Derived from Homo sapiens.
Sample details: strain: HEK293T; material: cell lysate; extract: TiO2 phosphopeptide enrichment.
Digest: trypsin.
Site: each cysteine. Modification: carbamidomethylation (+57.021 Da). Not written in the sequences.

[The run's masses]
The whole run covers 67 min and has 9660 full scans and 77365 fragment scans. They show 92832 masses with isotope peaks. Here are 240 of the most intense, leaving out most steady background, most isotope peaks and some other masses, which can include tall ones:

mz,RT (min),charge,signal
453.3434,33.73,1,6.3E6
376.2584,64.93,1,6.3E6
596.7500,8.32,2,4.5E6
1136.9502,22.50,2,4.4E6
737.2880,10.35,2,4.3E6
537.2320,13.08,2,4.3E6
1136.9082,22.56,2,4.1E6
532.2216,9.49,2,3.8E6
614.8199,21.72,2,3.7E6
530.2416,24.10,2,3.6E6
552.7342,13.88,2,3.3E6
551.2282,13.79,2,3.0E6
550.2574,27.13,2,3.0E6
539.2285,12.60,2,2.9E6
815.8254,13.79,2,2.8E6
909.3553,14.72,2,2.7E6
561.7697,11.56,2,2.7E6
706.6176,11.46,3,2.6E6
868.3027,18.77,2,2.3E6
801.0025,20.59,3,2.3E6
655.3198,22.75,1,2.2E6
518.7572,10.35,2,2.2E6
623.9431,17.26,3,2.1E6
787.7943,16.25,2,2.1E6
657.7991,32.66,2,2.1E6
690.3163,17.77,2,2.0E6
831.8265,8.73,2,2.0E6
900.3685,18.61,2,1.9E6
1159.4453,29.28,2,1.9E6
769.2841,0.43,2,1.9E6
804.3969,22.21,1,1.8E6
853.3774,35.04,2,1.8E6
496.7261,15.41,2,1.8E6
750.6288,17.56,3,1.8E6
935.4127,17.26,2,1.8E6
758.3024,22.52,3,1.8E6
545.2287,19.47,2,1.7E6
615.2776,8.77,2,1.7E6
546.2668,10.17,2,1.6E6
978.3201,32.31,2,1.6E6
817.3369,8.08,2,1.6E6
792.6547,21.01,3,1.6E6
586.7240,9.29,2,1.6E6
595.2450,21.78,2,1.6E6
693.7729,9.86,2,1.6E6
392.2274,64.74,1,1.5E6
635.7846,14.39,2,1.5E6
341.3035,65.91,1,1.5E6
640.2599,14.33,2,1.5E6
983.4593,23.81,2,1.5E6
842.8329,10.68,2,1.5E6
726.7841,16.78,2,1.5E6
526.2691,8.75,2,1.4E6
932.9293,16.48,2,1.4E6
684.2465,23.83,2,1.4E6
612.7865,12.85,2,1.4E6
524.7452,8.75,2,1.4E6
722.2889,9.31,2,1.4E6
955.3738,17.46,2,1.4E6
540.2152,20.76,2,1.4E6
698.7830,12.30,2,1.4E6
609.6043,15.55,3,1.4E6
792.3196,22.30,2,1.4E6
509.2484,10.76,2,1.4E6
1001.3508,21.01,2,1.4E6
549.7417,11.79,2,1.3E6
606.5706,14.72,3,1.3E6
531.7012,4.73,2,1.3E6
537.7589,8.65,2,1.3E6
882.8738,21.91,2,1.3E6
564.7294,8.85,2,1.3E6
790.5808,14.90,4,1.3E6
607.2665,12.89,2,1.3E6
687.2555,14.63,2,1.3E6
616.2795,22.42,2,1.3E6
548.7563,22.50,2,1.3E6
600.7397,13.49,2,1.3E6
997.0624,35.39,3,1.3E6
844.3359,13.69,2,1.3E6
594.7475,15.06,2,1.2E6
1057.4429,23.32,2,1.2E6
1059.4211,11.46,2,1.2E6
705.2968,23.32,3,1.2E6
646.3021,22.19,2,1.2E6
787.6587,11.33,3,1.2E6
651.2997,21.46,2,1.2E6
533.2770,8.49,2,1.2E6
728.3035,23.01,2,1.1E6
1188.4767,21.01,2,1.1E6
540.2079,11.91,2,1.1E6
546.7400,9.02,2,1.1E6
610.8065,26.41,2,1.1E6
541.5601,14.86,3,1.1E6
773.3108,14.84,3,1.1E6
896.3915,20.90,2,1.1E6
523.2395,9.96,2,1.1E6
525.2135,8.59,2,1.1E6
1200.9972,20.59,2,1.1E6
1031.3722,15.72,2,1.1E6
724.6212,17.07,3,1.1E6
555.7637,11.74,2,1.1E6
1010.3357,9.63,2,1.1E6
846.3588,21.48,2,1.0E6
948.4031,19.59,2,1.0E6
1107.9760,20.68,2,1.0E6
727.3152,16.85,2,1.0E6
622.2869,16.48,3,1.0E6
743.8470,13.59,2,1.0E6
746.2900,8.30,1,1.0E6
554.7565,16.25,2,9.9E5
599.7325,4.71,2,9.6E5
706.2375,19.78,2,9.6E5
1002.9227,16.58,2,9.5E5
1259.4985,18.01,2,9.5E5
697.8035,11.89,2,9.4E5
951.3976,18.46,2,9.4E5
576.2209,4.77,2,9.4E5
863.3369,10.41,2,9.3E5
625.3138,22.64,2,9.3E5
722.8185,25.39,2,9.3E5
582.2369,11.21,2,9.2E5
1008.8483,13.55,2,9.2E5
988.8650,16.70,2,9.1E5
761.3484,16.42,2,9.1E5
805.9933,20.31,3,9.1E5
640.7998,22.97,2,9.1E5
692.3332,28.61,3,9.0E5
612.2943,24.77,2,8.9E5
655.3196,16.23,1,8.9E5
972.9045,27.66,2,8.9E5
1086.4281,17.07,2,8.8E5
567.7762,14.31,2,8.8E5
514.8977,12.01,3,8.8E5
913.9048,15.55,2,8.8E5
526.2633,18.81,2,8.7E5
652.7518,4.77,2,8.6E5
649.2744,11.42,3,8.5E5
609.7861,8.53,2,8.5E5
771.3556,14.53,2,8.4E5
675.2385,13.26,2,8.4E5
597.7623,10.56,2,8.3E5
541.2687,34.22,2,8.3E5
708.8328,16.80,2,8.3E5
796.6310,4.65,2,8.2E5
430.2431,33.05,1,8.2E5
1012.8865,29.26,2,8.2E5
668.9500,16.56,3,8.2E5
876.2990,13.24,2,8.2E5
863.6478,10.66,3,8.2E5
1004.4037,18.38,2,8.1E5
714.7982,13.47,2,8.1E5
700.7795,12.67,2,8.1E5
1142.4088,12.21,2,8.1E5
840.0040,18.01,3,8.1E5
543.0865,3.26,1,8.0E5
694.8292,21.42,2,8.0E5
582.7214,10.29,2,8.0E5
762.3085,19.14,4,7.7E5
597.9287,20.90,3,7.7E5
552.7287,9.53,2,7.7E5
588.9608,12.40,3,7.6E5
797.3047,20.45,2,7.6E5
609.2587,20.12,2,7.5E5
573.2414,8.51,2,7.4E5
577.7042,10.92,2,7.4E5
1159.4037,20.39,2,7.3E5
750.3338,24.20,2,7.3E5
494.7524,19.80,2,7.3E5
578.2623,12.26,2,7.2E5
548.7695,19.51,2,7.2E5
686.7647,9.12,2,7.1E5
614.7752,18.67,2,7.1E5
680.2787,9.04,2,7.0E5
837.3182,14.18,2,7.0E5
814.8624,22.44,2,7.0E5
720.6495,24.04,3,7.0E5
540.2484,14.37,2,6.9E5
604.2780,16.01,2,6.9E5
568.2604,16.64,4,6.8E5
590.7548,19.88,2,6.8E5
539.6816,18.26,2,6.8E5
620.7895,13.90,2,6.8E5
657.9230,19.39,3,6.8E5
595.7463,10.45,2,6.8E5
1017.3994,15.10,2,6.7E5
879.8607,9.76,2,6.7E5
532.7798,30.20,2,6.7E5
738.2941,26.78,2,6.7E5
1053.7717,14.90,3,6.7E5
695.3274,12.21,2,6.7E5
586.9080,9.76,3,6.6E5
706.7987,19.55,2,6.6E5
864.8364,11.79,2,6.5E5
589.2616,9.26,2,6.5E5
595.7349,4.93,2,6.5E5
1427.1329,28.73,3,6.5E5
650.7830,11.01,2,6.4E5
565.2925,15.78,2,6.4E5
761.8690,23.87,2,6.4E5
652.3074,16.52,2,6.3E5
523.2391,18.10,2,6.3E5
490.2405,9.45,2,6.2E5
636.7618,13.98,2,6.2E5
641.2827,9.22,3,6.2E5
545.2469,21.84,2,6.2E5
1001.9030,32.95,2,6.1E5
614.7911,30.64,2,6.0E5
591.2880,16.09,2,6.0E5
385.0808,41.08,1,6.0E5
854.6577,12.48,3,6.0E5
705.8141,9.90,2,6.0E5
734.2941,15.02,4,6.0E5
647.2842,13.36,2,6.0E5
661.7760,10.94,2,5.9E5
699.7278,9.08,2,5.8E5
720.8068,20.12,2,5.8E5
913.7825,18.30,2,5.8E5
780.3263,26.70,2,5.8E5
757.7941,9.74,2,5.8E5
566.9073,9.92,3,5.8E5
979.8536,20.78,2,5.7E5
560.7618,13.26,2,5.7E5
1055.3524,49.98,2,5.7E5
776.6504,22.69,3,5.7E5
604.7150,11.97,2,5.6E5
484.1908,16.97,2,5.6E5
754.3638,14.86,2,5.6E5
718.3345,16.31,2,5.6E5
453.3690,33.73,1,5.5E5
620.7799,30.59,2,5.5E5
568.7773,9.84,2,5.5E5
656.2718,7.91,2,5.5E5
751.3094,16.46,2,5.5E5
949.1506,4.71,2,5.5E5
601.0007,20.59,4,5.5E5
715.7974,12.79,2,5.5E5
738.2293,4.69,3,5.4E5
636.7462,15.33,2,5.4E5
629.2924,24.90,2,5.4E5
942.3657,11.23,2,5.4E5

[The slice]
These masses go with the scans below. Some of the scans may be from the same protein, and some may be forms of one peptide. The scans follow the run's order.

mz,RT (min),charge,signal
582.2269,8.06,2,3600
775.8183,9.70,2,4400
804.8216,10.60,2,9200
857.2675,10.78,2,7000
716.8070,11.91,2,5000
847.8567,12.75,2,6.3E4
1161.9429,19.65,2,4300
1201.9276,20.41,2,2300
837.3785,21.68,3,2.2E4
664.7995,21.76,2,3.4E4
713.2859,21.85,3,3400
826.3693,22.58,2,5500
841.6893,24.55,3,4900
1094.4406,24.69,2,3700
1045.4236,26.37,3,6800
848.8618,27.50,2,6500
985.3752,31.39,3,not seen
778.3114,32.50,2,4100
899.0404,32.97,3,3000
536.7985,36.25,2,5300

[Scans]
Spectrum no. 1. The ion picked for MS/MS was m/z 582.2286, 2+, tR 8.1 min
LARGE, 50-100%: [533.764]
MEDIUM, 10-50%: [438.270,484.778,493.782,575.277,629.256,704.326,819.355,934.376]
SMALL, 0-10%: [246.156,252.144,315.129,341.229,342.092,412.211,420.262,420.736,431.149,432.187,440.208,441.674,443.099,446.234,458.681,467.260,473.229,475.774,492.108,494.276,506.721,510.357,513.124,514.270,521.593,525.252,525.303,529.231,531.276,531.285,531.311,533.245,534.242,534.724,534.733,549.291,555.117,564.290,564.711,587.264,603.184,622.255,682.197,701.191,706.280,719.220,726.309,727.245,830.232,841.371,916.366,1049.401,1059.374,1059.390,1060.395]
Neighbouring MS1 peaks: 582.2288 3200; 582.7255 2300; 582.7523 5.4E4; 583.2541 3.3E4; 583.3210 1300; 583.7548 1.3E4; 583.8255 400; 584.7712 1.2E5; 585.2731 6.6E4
Best hit: NDDDEEEAAR (near certain, 99%)
Source protein: Isoform 3 of Caldesmon (CALD1, Q05682-3) (or a close relative)
Peak annotations:
246.16 → y2
446.23 → y4
575.28 → y5
704.33 → y6
819.36 → y7
934.38 → y8
1049.40 → y9
916.37 → y8-H2O
458.68 → y8-H2O++
443.10 → b4-NH3
701.19 → b6-NH3
830.23 → b7-NH3

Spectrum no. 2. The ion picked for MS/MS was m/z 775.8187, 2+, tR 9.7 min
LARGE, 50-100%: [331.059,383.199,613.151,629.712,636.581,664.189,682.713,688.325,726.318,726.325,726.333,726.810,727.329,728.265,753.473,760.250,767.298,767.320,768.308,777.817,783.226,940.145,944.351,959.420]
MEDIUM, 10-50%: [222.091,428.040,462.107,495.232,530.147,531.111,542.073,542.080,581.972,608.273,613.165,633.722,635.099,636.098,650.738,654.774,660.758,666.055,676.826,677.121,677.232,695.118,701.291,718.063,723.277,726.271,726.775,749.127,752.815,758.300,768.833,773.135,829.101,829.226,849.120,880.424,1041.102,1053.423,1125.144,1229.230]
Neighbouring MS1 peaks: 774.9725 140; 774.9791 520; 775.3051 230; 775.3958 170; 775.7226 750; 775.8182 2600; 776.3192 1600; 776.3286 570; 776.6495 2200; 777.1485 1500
Best hit: no peptide assigned

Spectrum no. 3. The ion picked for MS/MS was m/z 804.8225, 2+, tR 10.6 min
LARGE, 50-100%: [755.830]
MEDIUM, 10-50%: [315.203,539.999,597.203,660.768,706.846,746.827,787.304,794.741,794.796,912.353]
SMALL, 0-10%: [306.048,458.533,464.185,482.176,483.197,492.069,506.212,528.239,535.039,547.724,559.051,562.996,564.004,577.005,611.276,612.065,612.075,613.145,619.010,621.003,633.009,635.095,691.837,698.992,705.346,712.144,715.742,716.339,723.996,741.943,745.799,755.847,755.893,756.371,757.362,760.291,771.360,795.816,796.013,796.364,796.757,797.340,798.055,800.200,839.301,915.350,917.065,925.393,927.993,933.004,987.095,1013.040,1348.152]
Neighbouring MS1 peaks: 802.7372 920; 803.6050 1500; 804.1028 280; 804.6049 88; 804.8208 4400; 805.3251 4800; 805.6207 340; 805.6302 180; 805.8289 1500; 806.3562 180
Best hit: GRS(ph)TDSEVSQS(ph)PAK (toss-up, 45%) / GRST(ph)DSEVSQS(ph)PAK (long shot, 20%) / GRS(ph)TDSEVS(ph)QSPAK (long shot, 15%) / GRST(ph)DSEVS(ph)QSPAK (long shot, 5%)
Too few site-determining ions to place the modification firmly.
Source protein: CCR4-NOT transcription complex subunit 3 (CNOT3, O75175)
Peak annotations (first sequence):
315.20 → y3
796.36 → y7
925.39 → y8
482.18 → b4
597.20 → b5
912.35 → b8
464.19 → y4-H2O
755.83 → parent-H3PO4++
795.82 → parent-H2O++

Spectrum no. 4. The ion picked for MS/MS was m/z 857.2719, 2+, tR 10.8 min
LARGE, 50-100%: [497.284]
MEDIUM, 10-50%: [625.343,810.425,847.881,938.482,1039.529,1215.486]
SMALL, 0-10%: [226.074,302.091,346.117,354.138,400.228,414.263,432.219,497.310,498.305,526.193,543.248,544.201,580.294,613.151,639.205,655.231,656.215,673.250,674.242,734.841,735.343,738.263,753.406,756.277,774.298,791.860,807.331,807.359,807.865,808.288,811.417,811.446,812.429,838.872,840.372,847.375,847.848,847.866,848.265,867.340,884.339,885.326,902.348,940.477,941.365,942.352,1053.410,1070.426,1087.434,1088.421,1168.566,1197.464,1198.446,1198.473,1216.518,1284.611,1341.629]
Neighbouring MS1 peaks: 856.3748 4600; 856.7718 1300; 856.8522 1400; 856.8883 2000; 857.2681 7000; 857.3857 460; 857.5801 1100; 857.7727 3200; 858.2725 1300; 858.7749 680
Best hit: unknown
Some peaks fit a peptide that may have been co-isolated: ENQGDETQGQQPPQR [z=2] - y3 400.23, y4 497.28, b5 544.20, y5 625.34, y7 810.43, b8 902.35, y8 938.48, y9 1039.53, b10 1087.43, y10 1168.57, b11 1215.49

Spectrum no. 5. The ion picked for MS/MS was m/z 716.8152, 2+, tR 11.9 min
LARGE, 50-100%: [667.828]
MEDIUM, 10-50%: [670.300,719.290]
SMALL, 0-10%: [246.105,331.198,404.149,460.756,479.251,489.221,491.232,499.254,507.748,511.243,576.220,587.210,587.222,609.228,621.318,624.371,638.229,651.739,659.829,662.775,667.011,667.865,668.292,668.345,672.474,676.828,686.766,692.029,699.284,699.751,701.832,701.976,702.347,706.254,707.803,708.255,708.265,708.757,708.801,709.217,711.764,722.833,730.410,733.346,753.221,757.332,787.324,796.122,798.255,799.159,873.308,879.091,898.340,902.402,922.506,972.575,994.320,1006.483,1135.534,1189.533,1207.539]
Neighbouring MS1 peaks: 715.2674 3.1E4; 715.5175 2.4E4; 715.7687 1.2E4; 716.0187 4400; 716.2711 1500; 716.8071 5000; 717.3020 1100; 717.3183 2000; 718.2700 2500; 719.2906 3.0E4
Best hit: KAESTESIGS(ph)SEK (toss-up, 45%) / KAESTESIGSS(ph)EK (toss-up, 40%)
Too few site-determining ions to place the modification firmly.
Source protein: Regulator of nonsense transcripts 3B (UPF3B, Q9BZI7)
Peak annotations (first sequence):
587.21 → y5
787.32 → y7
733.35 → b7
489.22 → y5-H3PO4
898.34 → y8-H2O
1006.48 → y10-H3PO4
1135.53 → y11-H3PO4
499.25 → b5-H2O
667.83 → parent-H3PO4++
707.80 → parent-H2O++

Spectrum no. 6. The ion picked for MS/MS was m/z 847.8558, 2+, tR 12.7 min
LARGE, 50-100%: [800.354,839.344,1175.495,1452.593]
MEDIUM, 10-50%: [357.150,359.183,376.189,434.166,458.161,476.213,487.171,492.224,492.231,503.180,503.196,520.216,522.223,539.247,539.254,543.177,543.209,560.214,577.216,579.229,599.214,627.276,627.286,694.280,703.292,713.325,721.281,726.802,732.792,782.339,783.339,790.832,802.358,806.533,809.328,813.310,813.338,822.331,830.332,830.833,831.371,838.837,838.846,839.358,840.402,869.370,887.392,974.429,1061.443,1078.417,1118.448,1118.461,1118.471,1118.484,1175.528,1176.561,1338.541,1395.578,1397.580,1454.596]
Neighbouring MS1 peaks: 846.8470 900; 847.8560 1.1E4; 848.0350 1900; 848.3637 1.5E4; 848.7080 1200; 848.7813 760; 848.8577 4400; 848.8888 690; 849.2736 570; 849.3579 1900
Best hit: NQGGYGGSSSSSSYGSGR (near certain, 99%)
Source protein: Heterogeneous nuclear ribonucleoprotein A1 (HNRNPA1, P09651) (or a close relative)
Peak annotations:
376.19 → y4
539.25 → y5
713.33 → y7
800.35 → y8
887.39 → y9
974.43 → y10
1061.44 → y11
1118.47 → y12
1175.50 → y13
1338.54 → y14
1395.58 → y15
1452.59 → y16
726.80 → y16++
790.83 → y17++
357.15 → b4
520.22 → b5
721.28 → b8
522.22 → y5-NH3
782.34 → y8-H2O
783.34 → y8-NH3
869.37 → y9-H2O
503.20 → b5-NH3
560.21 → b6-NH3
703.29 → b8-H2O
838.85 → parent-H2O++
839.34 → parent-NH3++

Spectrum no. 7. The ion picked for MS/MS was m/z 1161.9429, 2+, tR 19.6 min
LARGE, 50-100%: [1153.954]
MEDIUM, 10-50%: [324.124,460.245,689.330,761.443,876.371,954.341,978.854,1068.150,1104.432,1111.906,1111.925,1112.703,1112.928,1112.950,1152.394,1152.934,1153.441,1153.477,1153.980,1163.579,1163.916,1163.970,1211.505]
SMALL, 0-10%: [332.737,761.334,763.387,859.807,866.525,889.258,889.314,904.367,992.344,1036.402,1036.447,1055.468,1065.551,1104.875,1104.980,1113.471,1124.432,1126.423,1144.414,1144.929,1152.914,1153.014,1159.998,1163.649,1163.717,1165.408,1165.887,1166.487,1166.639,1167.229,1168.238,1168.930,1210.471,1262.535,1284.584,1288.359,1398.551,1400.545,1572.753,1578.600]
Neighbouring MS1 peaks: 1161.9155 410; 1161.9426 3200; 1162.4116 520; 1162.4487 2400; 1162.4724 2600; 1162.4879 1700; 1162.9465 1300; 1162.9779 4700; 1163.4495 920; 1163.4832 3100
Best hit: ESSITSCCSTSSCDADDEGVR (very likely, 90%)
Source protein: Leucine carboxyl methyltransferase 1 (LCMT1, Q9UIC8)
Peak annotations:
460.25 → y4
761.33 → y7
876.37 → y8
1036.40 → y9
1210.47 → y11
1398.55 → y13
859.81 → y15++
1152.93 → parent-H2O++
1153.44 → parent-NH3++

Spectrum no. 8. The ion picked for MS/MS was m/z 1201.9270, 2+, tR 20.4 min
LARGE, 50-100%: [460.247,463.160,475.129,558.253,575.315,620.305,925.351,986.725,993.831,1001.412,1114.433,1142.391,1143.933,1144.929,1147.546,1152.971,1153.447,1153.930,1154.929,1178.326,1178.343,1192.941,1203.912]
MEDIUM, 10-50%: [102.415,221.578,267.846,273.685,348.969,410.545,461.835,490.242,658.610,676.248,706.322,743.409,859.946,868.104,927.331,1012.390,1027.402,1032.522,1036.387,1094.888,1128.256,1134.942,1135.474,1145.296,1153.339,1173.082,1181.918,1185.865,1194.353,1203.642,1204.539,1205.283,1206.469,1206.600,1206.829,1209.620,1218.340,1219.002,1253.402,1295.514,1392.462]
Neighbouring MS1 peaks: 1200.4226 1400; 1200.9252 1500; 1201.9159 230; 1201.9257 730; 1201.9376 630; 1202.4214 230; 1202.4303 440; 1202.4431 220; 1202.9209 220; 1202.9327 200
Best hit: ESSITSCCSTSS(ph)CDADDEGVR (long shot, 30%) / ESSITSCCST(ph)SSCDADDEGVR (long shot, 20%) / ESSITSCCSTS(ph)SCDADDEGVR (long shot, 15%) / ESSITSCCS(ph)TSSCDADDEGVR (long shot, 10%)
Too few site-determining ions to place the modification firmly.
Source protein: Leucine carboxyl methyltransferase 1 (LCMT1, Q9UIC8), if the peptide is right
Peak annotations (first sequence):
460.25 → y4
1036.39 → y9
993.83 → y17++
925.35 → b8
1012.39 → b9
558.25 → y5-NH3
1192.94 → parent-H2O++

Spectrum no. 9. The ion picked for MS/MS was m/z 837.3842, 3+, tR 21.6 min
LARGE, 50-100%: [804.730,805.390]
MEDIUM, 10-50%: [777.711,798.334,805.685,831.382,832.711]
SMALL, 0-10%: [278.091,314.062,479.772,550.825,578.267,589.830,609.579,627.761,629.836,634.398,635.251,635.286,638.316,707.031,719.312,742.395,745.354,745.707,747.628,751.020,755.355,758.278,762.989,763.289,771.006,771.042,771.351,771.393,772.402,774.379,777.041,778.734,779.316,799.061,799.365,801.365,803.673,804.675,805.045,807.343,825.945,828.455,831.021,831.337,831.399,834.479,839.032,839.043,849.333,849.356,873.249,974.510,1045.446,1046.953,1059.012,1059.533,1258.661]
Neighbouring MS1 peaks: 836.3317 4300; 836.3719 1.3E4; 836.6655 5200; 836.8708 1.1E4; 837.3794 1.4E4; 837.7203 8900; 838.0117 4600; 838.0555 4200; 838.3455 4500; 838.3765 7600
Best hit: T(ph)PDGNKS(ph)PAPKPSDLRPGDVSSK (toss-up, 55%)
Source protein: Isoform 3 of Caldesmon (CALD1, Q05682-3) (or a close relative), if the peptide is right
Peak annotations:
479.77 → y9++
825.95 → y16++
1059.01 → y20++
777.04 → y22+++
578.27 → b11-H3PO4++
804.73 → parent-H3PO4+++
831.38 → parent-H2O+++

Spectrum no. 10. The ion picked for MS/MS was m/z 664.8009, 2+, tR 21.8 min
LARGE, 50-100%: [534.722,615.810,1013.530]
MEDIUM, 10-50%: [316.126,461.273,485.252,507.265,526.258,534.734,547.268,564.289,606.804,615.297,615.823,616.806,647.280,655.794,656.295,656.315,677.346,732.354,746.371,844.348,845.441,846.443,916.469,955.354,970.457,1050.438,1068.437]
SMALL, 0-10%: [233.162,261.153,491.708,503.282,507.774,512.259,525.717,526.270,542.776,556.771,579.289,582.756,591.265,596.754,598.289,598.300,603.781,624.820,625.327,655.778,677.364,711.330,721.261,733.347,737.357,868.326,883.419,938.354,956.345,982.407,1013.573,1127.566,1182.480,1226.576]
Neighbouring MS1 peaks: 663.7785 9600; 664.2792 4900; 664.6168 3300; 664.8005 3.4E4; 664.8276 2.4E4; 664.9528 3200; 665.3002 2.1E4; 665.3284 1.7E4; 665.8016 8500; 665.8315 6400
Best hit: FLSHS(ph)TDSLNK (near certain, 98%)
Source protein: A-kinase anchor protein 13 (AKAP13, Q12802)
Peak annotations:
261.15 → y2
461.27 → y4
677.35 → y6
844.35 → y7
591.27 → y10++
485.25 → b4
868.33 → b7
955.35 → b8
1068.44 → b9
534.72 → b9++
1182.48 → b10
746.37 → y7-H3PO4
883.42 → y8-H3PO4
582.76 → y10-NH3++
970.46 → b9-H3PO4
1050.44 → b9-H2O
525.72 → b9-H2O++
233.16 → a2
615.81 → parent-H3PO4++
655.79 → parent-H2O++
656.30 → parent-NH3++
Further peaks fit a co-eluting peptide: NSNPALNDNLEK [z=2] - b3 316.13, y4 503.28, y6 732.35, y7 845.44, y8 916.47, y9 1013.53, y10 1127.57

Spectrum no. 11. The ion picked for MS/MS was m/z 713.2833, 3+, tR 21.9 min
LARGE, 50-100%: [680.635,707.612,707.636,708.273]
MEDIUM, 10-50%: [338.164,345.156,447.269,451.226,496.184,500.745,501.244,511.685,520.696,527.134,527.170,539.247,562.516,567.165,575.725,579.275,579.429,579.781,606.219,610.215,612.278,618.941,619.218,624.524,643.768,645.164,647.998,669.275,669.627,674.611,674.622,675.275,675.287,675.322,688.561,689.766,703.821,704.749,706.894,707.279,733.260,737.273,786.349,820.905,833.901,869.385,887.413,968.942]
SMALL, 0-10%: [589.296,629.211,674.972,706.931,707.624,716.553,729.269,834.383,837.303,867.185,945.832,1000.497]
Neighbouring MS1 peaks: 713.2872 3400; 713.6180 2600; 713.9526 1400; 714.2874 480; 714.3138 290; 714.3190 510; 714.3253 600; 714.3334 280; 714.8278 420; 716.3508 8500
Best hit: QNCS(ph)QHESSPDISHFER (long shot, 30%) / QNCSQHES(ph)SPDISHFER (long shot, 25%) / QNCSQHESS(ph)PDISHFER (long shot, 20%)
Too few site-determining ions to place the modification firmly.
Source protein: Interleukin-6 receptor subunit beta (IL6ST, P40189), if the peptide is right
Peak annotations (first sequence):
451.23 → y3
675.32 → y5
338.16 → y5++
1000.50 → y8
500.75 → y8++
579.28 → y10-NH3++
737.27 → b6-H3PO4
520.70 → b9-H3PO4++
680.64 → parent-H3PO4+++
707.28 → parent-H2O+++
707.61 → parent-NH3+++
501.24 → y8++ isotope
579.78 → y10-NH3++ isotope

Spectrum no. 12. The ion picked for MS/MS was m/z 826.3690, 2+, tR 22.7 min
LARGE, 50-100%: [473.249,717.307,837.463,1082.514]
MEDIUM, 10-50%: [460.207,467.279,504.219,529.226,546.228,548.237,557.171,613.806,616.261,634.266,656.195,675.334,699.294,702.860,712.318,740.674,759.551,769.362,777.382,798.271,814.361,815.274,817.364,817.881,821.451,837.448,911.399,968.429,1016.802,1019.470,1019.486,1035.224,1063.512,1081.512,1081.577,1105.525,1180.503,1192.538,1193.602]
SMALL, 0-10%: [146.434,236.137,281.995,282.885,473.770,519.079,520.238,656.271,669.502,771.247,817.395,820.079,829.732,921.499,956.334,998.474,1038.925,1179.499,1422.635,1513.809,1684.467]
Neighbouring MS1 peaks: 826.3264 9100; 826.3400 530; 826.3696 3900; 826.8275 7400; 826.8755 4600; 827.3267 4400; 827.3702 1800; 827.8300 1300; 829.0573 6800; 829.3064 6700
Best hit: TQTESST(ph)PPGIPGGSR (toss-up, 50%) / TQTESS(ph)TPPGIPGGSR (toss-up, 40%) / TQTES(ph)STPPGIPGGSR (long shot, 5%)
Too few site-determining ions to place the modification firmly.
Source protein: 3-phosphoinositide-dependent protein kinase 1 (PDPK1, O15530) (or a close relative)
Peak annotations (first sequence):
473.25 → y5
837.46 → y9
1105.53 → y11
1192.54 → y12
1422.64 → y14
460.21 → b4
634.27 → b6
815.27 → b7
1179.50 → b11
529.23 → b5-H2O
616.26 → b6-H2O
717.31 → b7-H3PO4
798.27 → b7-NH3
814.36 → b8-H3PO4
968.43 → b10-H3PO4
1081.51 → b11-H3PO4
777.38 → parent-H3PO4++
817.36 → parent-H2O++
1180.50 → b11 isotope

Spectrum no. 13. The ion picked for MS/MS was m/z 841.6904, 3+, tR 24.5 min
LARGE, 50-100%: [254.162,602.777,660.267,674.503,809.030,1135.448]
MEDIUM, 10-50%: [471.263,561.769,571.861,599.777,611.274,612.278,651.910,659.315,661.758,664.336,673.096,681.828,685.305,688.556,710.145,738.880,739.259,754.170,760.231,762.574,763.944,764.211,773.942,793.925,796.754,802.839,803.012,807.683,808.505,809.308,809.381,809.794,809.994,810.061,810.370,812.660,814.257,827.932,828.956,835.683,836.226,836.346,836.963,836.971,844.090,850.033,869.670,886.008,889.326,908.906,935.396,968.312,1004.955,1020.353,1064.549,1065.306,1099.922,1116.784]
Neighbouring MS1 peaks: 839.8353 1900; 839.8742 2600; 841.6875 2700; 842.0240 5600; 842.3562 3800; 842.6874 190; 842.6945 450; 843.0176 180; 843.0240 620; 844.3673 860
Best hit: unidentified

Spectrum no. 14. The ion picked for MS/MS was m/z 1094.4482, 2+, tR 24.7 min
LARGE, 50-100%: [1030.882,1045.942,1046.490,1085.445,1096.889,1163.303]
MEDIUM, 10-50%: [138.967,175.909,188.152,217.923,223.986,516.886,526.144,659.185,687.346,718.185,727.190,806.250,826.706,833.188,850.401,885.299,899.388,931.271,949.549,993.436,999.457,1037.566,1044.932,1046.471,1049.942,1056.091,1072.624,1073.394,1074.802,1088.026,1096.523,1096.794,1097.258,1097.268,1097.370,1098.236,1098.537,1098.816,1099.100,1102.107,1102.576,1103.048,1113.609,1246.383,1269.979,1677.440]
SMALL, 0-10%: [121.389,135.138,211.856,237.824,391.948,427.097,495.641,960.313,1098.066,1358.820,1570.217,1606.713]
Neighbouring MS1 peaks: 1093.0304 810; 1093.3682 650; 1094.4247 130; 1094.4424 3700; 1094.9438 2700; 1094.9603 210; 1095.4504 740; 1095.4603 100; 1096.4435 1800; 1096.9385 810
Best hit: T(ph)ECCSDAGDSPLKPVSCPK (toss-up, 50%) / TECCS(ph)DAGDSPLKPVSCPK (long shot, 5%)
Too few site-determining ions to place the modification firmly.
Source protein: Coiled-coil domain-containing protein 138 (CCDC138, Q96M89), if the peptide is right
Peak annotations (first sequence):
687.35 → y6
833.19 → b6
1163.30 → b10
850.40 → y16-H2O++
806.25 → b7-H3PO4
1085.45 → parent-H2O++

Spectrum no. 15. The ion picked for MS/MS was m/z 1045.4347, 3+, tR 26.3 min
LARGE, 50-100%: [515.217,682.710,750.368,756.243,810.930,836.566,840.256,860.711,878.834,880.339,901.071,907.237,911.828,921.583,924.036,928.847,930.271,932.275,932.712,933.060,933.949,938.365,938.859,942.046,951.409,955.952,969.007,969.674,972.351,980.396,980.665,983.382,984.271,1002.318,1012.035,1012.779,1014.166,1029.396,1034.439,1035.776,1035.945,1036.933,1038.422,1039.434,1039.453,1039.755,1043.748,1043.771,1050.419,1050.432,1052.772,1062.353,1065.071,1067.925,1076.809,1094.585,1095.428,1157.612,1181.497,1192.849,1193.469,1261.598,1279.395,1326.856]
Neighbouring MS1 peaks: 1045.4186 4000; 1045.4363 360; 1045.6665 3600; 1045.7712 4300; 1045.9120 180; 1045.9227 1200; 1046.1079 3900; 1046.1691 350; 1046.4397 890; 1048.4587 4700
Best hit: LQGEHSQNGEEEPETEPVGEES(ph)ISDAEK (long shot, 30%) / LQGEHS(ph)QNGEEEPETEPVGEESISDAEK (long shot, 25%) / VCSNDNKTFDSSCHFFATKCTLEGT(ph)K (long shot, 10%)
Source protein: RILP-like protein 1 (RILPL1, Q5EBL4), if the peptide is right
Peak annotations (first sequence):
951.41 → b9
1012.78 → parent-H3PO4+++
1039.43 → parent-H2O+++
1039.76 → parent-NH3+++

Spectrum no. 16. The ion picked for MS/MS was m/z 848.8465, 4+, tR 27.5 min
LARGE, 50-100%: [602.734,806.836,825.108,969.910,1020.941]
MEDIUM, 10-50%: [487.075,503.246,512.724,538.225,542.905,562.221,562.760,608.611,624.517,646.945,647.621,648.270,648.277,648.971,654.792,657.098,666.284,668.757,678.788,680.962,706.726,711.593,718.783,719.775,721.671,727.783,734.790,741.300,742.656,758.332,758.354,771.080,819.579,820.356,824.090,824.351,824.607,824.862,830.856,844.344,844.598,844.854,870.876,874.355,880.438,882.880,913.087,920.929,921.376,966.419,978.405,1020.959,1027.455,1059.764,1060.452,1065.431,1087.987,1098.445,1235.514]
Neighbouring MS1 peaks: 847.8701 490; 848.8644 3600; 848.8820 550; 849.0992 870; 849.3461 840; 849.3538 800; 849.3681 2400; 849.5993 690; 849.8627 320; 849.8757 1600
Best hit: TNSDSALHQS(ph)TMTPTQPESFSSGS(ph)QDVHQK (long shot, 20%) / TNSDS(ph)ALHQSTMTPTQPESFSSGS(ph)QDVHQK (long shot, 20%) / TNS(ph)DSALHQSTMTPTQPESFSSGS(ph)QDVHQK (long shot, 15%) / T(ph)NSDSALHQSTMTPTQPESFSSGS(ph)QDVHQK (long shot, 10%)
Too few site-determining ions to place the modification firmly.
Source protein: CREB-regulated transcription coactivator 1 (CRTC1, Q6UUV9), if the peptide is right
Peak annotations (first sequence):
921.38 → y7
978.41 → y8
1065.43 → y9
806.84 → y14++
538.23 → y14+++
870.88 → y15++
969.91 → y17++
646.95 → y17+++
1059.76 → y28+++
727.78 → b13++
880.44 → y8-H3PO4
920.93 → y17-H3PO4++
562.76 → b11-H3PO4++
602.73 → b11-H2O++
668.76 → b12-NH3++
678.79 → b13-H3PO4++
718.78 → b13-H2O++
824.35 → parent-H3PO4++++
844.34 → parent-H2O++++
844.60 → parent-NH3++++
824.61 → parent-H3PO4++++ isotope
824.86 → parent-H3PO4++++ 2nd isotope
825.11 → parent-H3PO4++++ 3rd isotope
844.85 → parent-NH3++++ isotope

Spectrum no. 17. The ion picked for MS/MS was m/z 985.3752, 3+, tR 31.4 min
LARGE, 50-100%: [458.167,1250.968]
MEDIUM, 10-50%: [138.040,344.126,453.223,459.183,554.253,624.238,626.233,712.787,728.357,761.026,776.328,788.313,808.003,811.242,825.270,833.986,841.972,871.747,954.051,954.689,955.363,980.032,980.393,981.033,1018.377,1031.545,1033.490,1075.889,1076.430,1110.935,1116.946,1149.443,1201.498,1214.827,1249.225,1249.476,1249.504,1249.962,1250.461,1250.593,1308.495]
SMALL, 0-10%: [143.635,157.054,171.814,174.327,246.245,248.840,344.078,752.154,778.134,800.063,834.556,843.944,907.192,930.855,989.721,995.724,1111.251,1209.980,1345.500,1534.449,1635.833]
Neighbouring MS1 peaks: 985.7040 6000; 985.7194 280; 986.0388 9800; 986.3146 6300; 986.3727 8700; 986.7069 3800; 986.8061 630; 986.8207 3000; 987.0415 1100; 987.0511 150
Best hit: GGGGYGGSGDGYNGFGNDGGYGGGGPGY(ph)SGGSR (toss-up, 40%) / GGGGYGGSGDGYNGFGNDGGY(ph)GGGGPGYSGGSR (long shot, 15%)
Too few site-determining ions to place the modification firmly.
Source protein: Heterogeneous nuclear ribonucleoprotein A1 (HNRNPA1, P09651), if the peptide is right
Peak annotations (first sequence):
459.18 → y9++
626.23 → y13++
1308.50 → y14

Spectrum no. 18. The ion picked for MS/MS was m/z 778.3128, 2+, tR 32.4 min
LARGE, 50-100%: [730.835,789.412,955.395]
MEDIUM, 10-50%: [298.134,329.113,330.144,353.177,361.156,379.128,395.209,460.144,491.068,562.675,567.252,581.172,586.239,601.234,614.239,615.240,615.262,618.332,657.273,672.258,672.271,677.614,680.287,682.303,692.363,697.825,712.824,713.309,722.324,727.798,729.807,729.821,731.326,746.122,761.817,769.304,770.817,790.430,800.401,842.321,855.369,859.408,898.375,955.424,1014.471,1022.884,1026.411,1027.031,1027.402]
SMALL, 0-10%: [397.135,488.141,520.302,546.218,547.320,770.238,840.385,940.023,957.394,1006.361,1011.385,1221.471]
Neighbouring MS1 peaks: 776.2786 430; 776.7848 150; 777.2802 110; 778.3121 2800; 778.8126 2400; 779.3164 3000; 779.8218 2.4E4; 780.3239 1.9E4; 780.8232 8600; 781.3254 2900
Best hit: (pyro)-QESCLGNS(ph)PPFEK (very likely, 90%)
Source protein: Poly(ADP-ribose) glycohydrolase (PARG, Q86W56)
Peak annotations:
898.38 → y7
955.40 → y8
488.14 → b4
601.23 → b5
800.40 → y7-H3PO4
769.30 → parent-H2O++

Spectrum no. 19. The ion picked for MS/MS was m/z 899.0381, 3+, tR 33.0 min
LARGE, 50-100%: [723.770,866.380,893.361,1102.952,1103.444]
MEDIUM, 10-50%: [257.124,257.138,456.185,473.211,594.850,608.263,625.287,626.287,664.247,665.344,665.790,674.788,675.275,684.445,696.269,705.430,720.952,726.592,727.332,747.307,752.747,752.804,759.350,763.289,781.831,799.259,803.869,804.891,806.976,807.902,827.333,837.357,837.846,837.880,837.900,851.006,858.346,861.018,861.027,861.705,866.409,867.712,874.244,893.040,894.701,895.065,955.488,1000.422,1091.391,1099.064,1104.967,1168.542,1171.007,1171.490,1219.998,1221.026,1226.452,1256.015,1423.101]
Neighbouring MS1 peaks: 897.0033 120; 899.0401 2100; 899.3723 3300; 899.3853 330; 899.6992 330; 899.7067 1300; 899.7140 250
Best hit: NAASFPLRS(ph)PQPVCS(ph)PAGS(ph)EGTPK (long shot, 30%) / NAASFPLRS(ph)PQPVCS(ph)PAGSEGT(ph)PK (long shot, 25%)
Too few site-determining ions to place the modification firmly.
Source protein: Nipped-B-like protein (NIPBL, Q6KC79), if the peptide is right
Peak annotations (first sequence):
723.77 → y13++
1102.95 → y19++
1220.00 → y21++
861.03 → y23+++
257.12 → b3
625.29 → b11++
1226.45 → b22++
257.14 → y5-H2O++
674.79 → y13-H3PO4++
827.33 → y15-H2O++
1171.01 → y21-H3PO4++
473.21 → b5-H2O
837.88 → b15-H3PO4++
866.38 → parent-H3PO4+++
893.04 → parent-H2O+++
893.36 → parent-NH3+++
759.35 → internal PLRS(ph)PQ
1103.44 → y19++ isotope

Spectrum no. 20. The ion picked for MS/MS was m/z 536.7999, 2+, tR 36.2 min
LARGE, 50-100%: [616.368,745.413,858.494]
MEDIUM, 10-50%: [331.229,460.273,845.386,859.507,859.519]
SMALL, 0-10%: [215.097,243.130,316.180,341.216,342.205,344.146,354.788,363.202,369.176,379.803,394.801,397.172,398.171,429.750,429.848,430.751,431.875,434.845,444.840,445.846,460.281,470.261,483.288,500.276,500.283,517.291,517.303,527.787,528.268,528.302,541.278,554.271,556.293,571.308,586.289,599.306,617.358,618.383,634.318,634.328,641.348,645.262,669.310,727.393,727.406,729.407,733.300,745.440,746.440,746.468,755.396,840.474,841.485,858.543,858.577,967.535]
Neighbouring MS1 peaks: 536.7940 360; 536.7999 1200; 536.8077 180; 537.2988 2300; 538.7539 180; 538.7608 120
Best hit: DVLEVGELAK (near certain, 99%)
Source protein: N-alpha-acetyltransferase 50 (NAA50, Q9GZZ1)
Peak annotations:
331.23 → y3
460.27 → y4
517.30 → y5
616.37 → y6
745.41 → y7
858.49 → y8
429.75 → y8++
556.29 → b5
500.28 → y5-NH3
727.39 → y7-H2O
840.47 → y8-H2O
528.30 → a5
527.79 → parent-H2O++
342.21 → internal VLE
841.49 → y8-H2O isotope

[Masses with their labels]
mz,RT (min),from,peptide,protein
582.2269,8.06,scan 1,NDDDEEEAAR,CALD1 (or a close relative)
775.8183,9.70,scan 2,no label,-
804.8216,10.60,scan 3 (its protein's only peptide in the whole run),GRS(ph)TDSEVSQS(ph)PAK (site uncertain),CNOT3 (rests on one peptide)
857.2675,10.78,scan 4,no label,-
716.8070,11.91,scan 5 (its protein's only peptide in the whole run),KAESTESIGS(ph)SEK (site uncertain),UPF3B (rests on one peptide)
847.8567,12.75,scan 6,NQGGYGGSSSSSSYGSGR,HNRNPA1 (or a close relative)
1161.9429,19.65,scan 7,ESSITSCCSTSSCDADDEGVR,LCMT1
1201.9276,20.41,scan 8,ESSITSCCSTSS(ph)CDADDEGVR (only a guess),"LCMT1, if the peptide is right"
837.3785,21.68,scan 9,T(ph)PDGNKS(ph)PAPKPSDLRPGDVSSK (uncertain),"CALD1 (or a close relative), if the peptide is right"
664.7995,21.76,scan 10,FLSHS(ph)TDSLNK,AKAP13
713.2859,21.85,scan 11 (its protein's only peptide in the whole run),QNCS(ph)QHESSPDISHFER (only a guess),"IL6ST, if the peptide is right (rests on one peptide)"
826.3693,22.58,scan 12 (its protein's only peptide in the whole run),TQTESST(ph)PPGIPGGSR (site uncertain),PDPK1 (or a close relative) (rests on one peptide)
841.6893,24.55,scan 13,no label,-
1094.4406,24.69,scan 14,T(ph)ECCSDAGDSPLKPVSCPK (uncertain),"CCDC138, if the peptide is right"
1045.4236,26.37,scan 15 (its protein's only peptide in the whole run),LQGEHSQNGEEEPETEPVGEES(ph)ISDAEK (only a guess),"RILPL1, if the peptide is right (rests on one peptide)"
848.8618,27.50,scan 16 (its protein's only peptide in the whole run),TNSDSALHQS(ph)TMTPTQPESFSSGS(ph)QDVHQK (only a guess),"CRTC1, if the peptide is right (rests on one peptide)"
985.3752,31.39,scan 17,GGGGYGGSGDGYNGFGNDGGYGGGGPGY(ph)SGGSR (only a guess),"HNRNPA1, if the peptide is right"
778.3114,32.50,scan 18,(pyro)-QESCLGNS(ph)PPFEK,PARG
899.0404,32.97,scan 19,NAASFPLRS(ph)PQPVCS(ph)PAGS(ph)EGTPK (only a guess),"NIPBL, if the peptide is right"
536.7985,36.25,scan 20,DVLEVGELAK,NAA50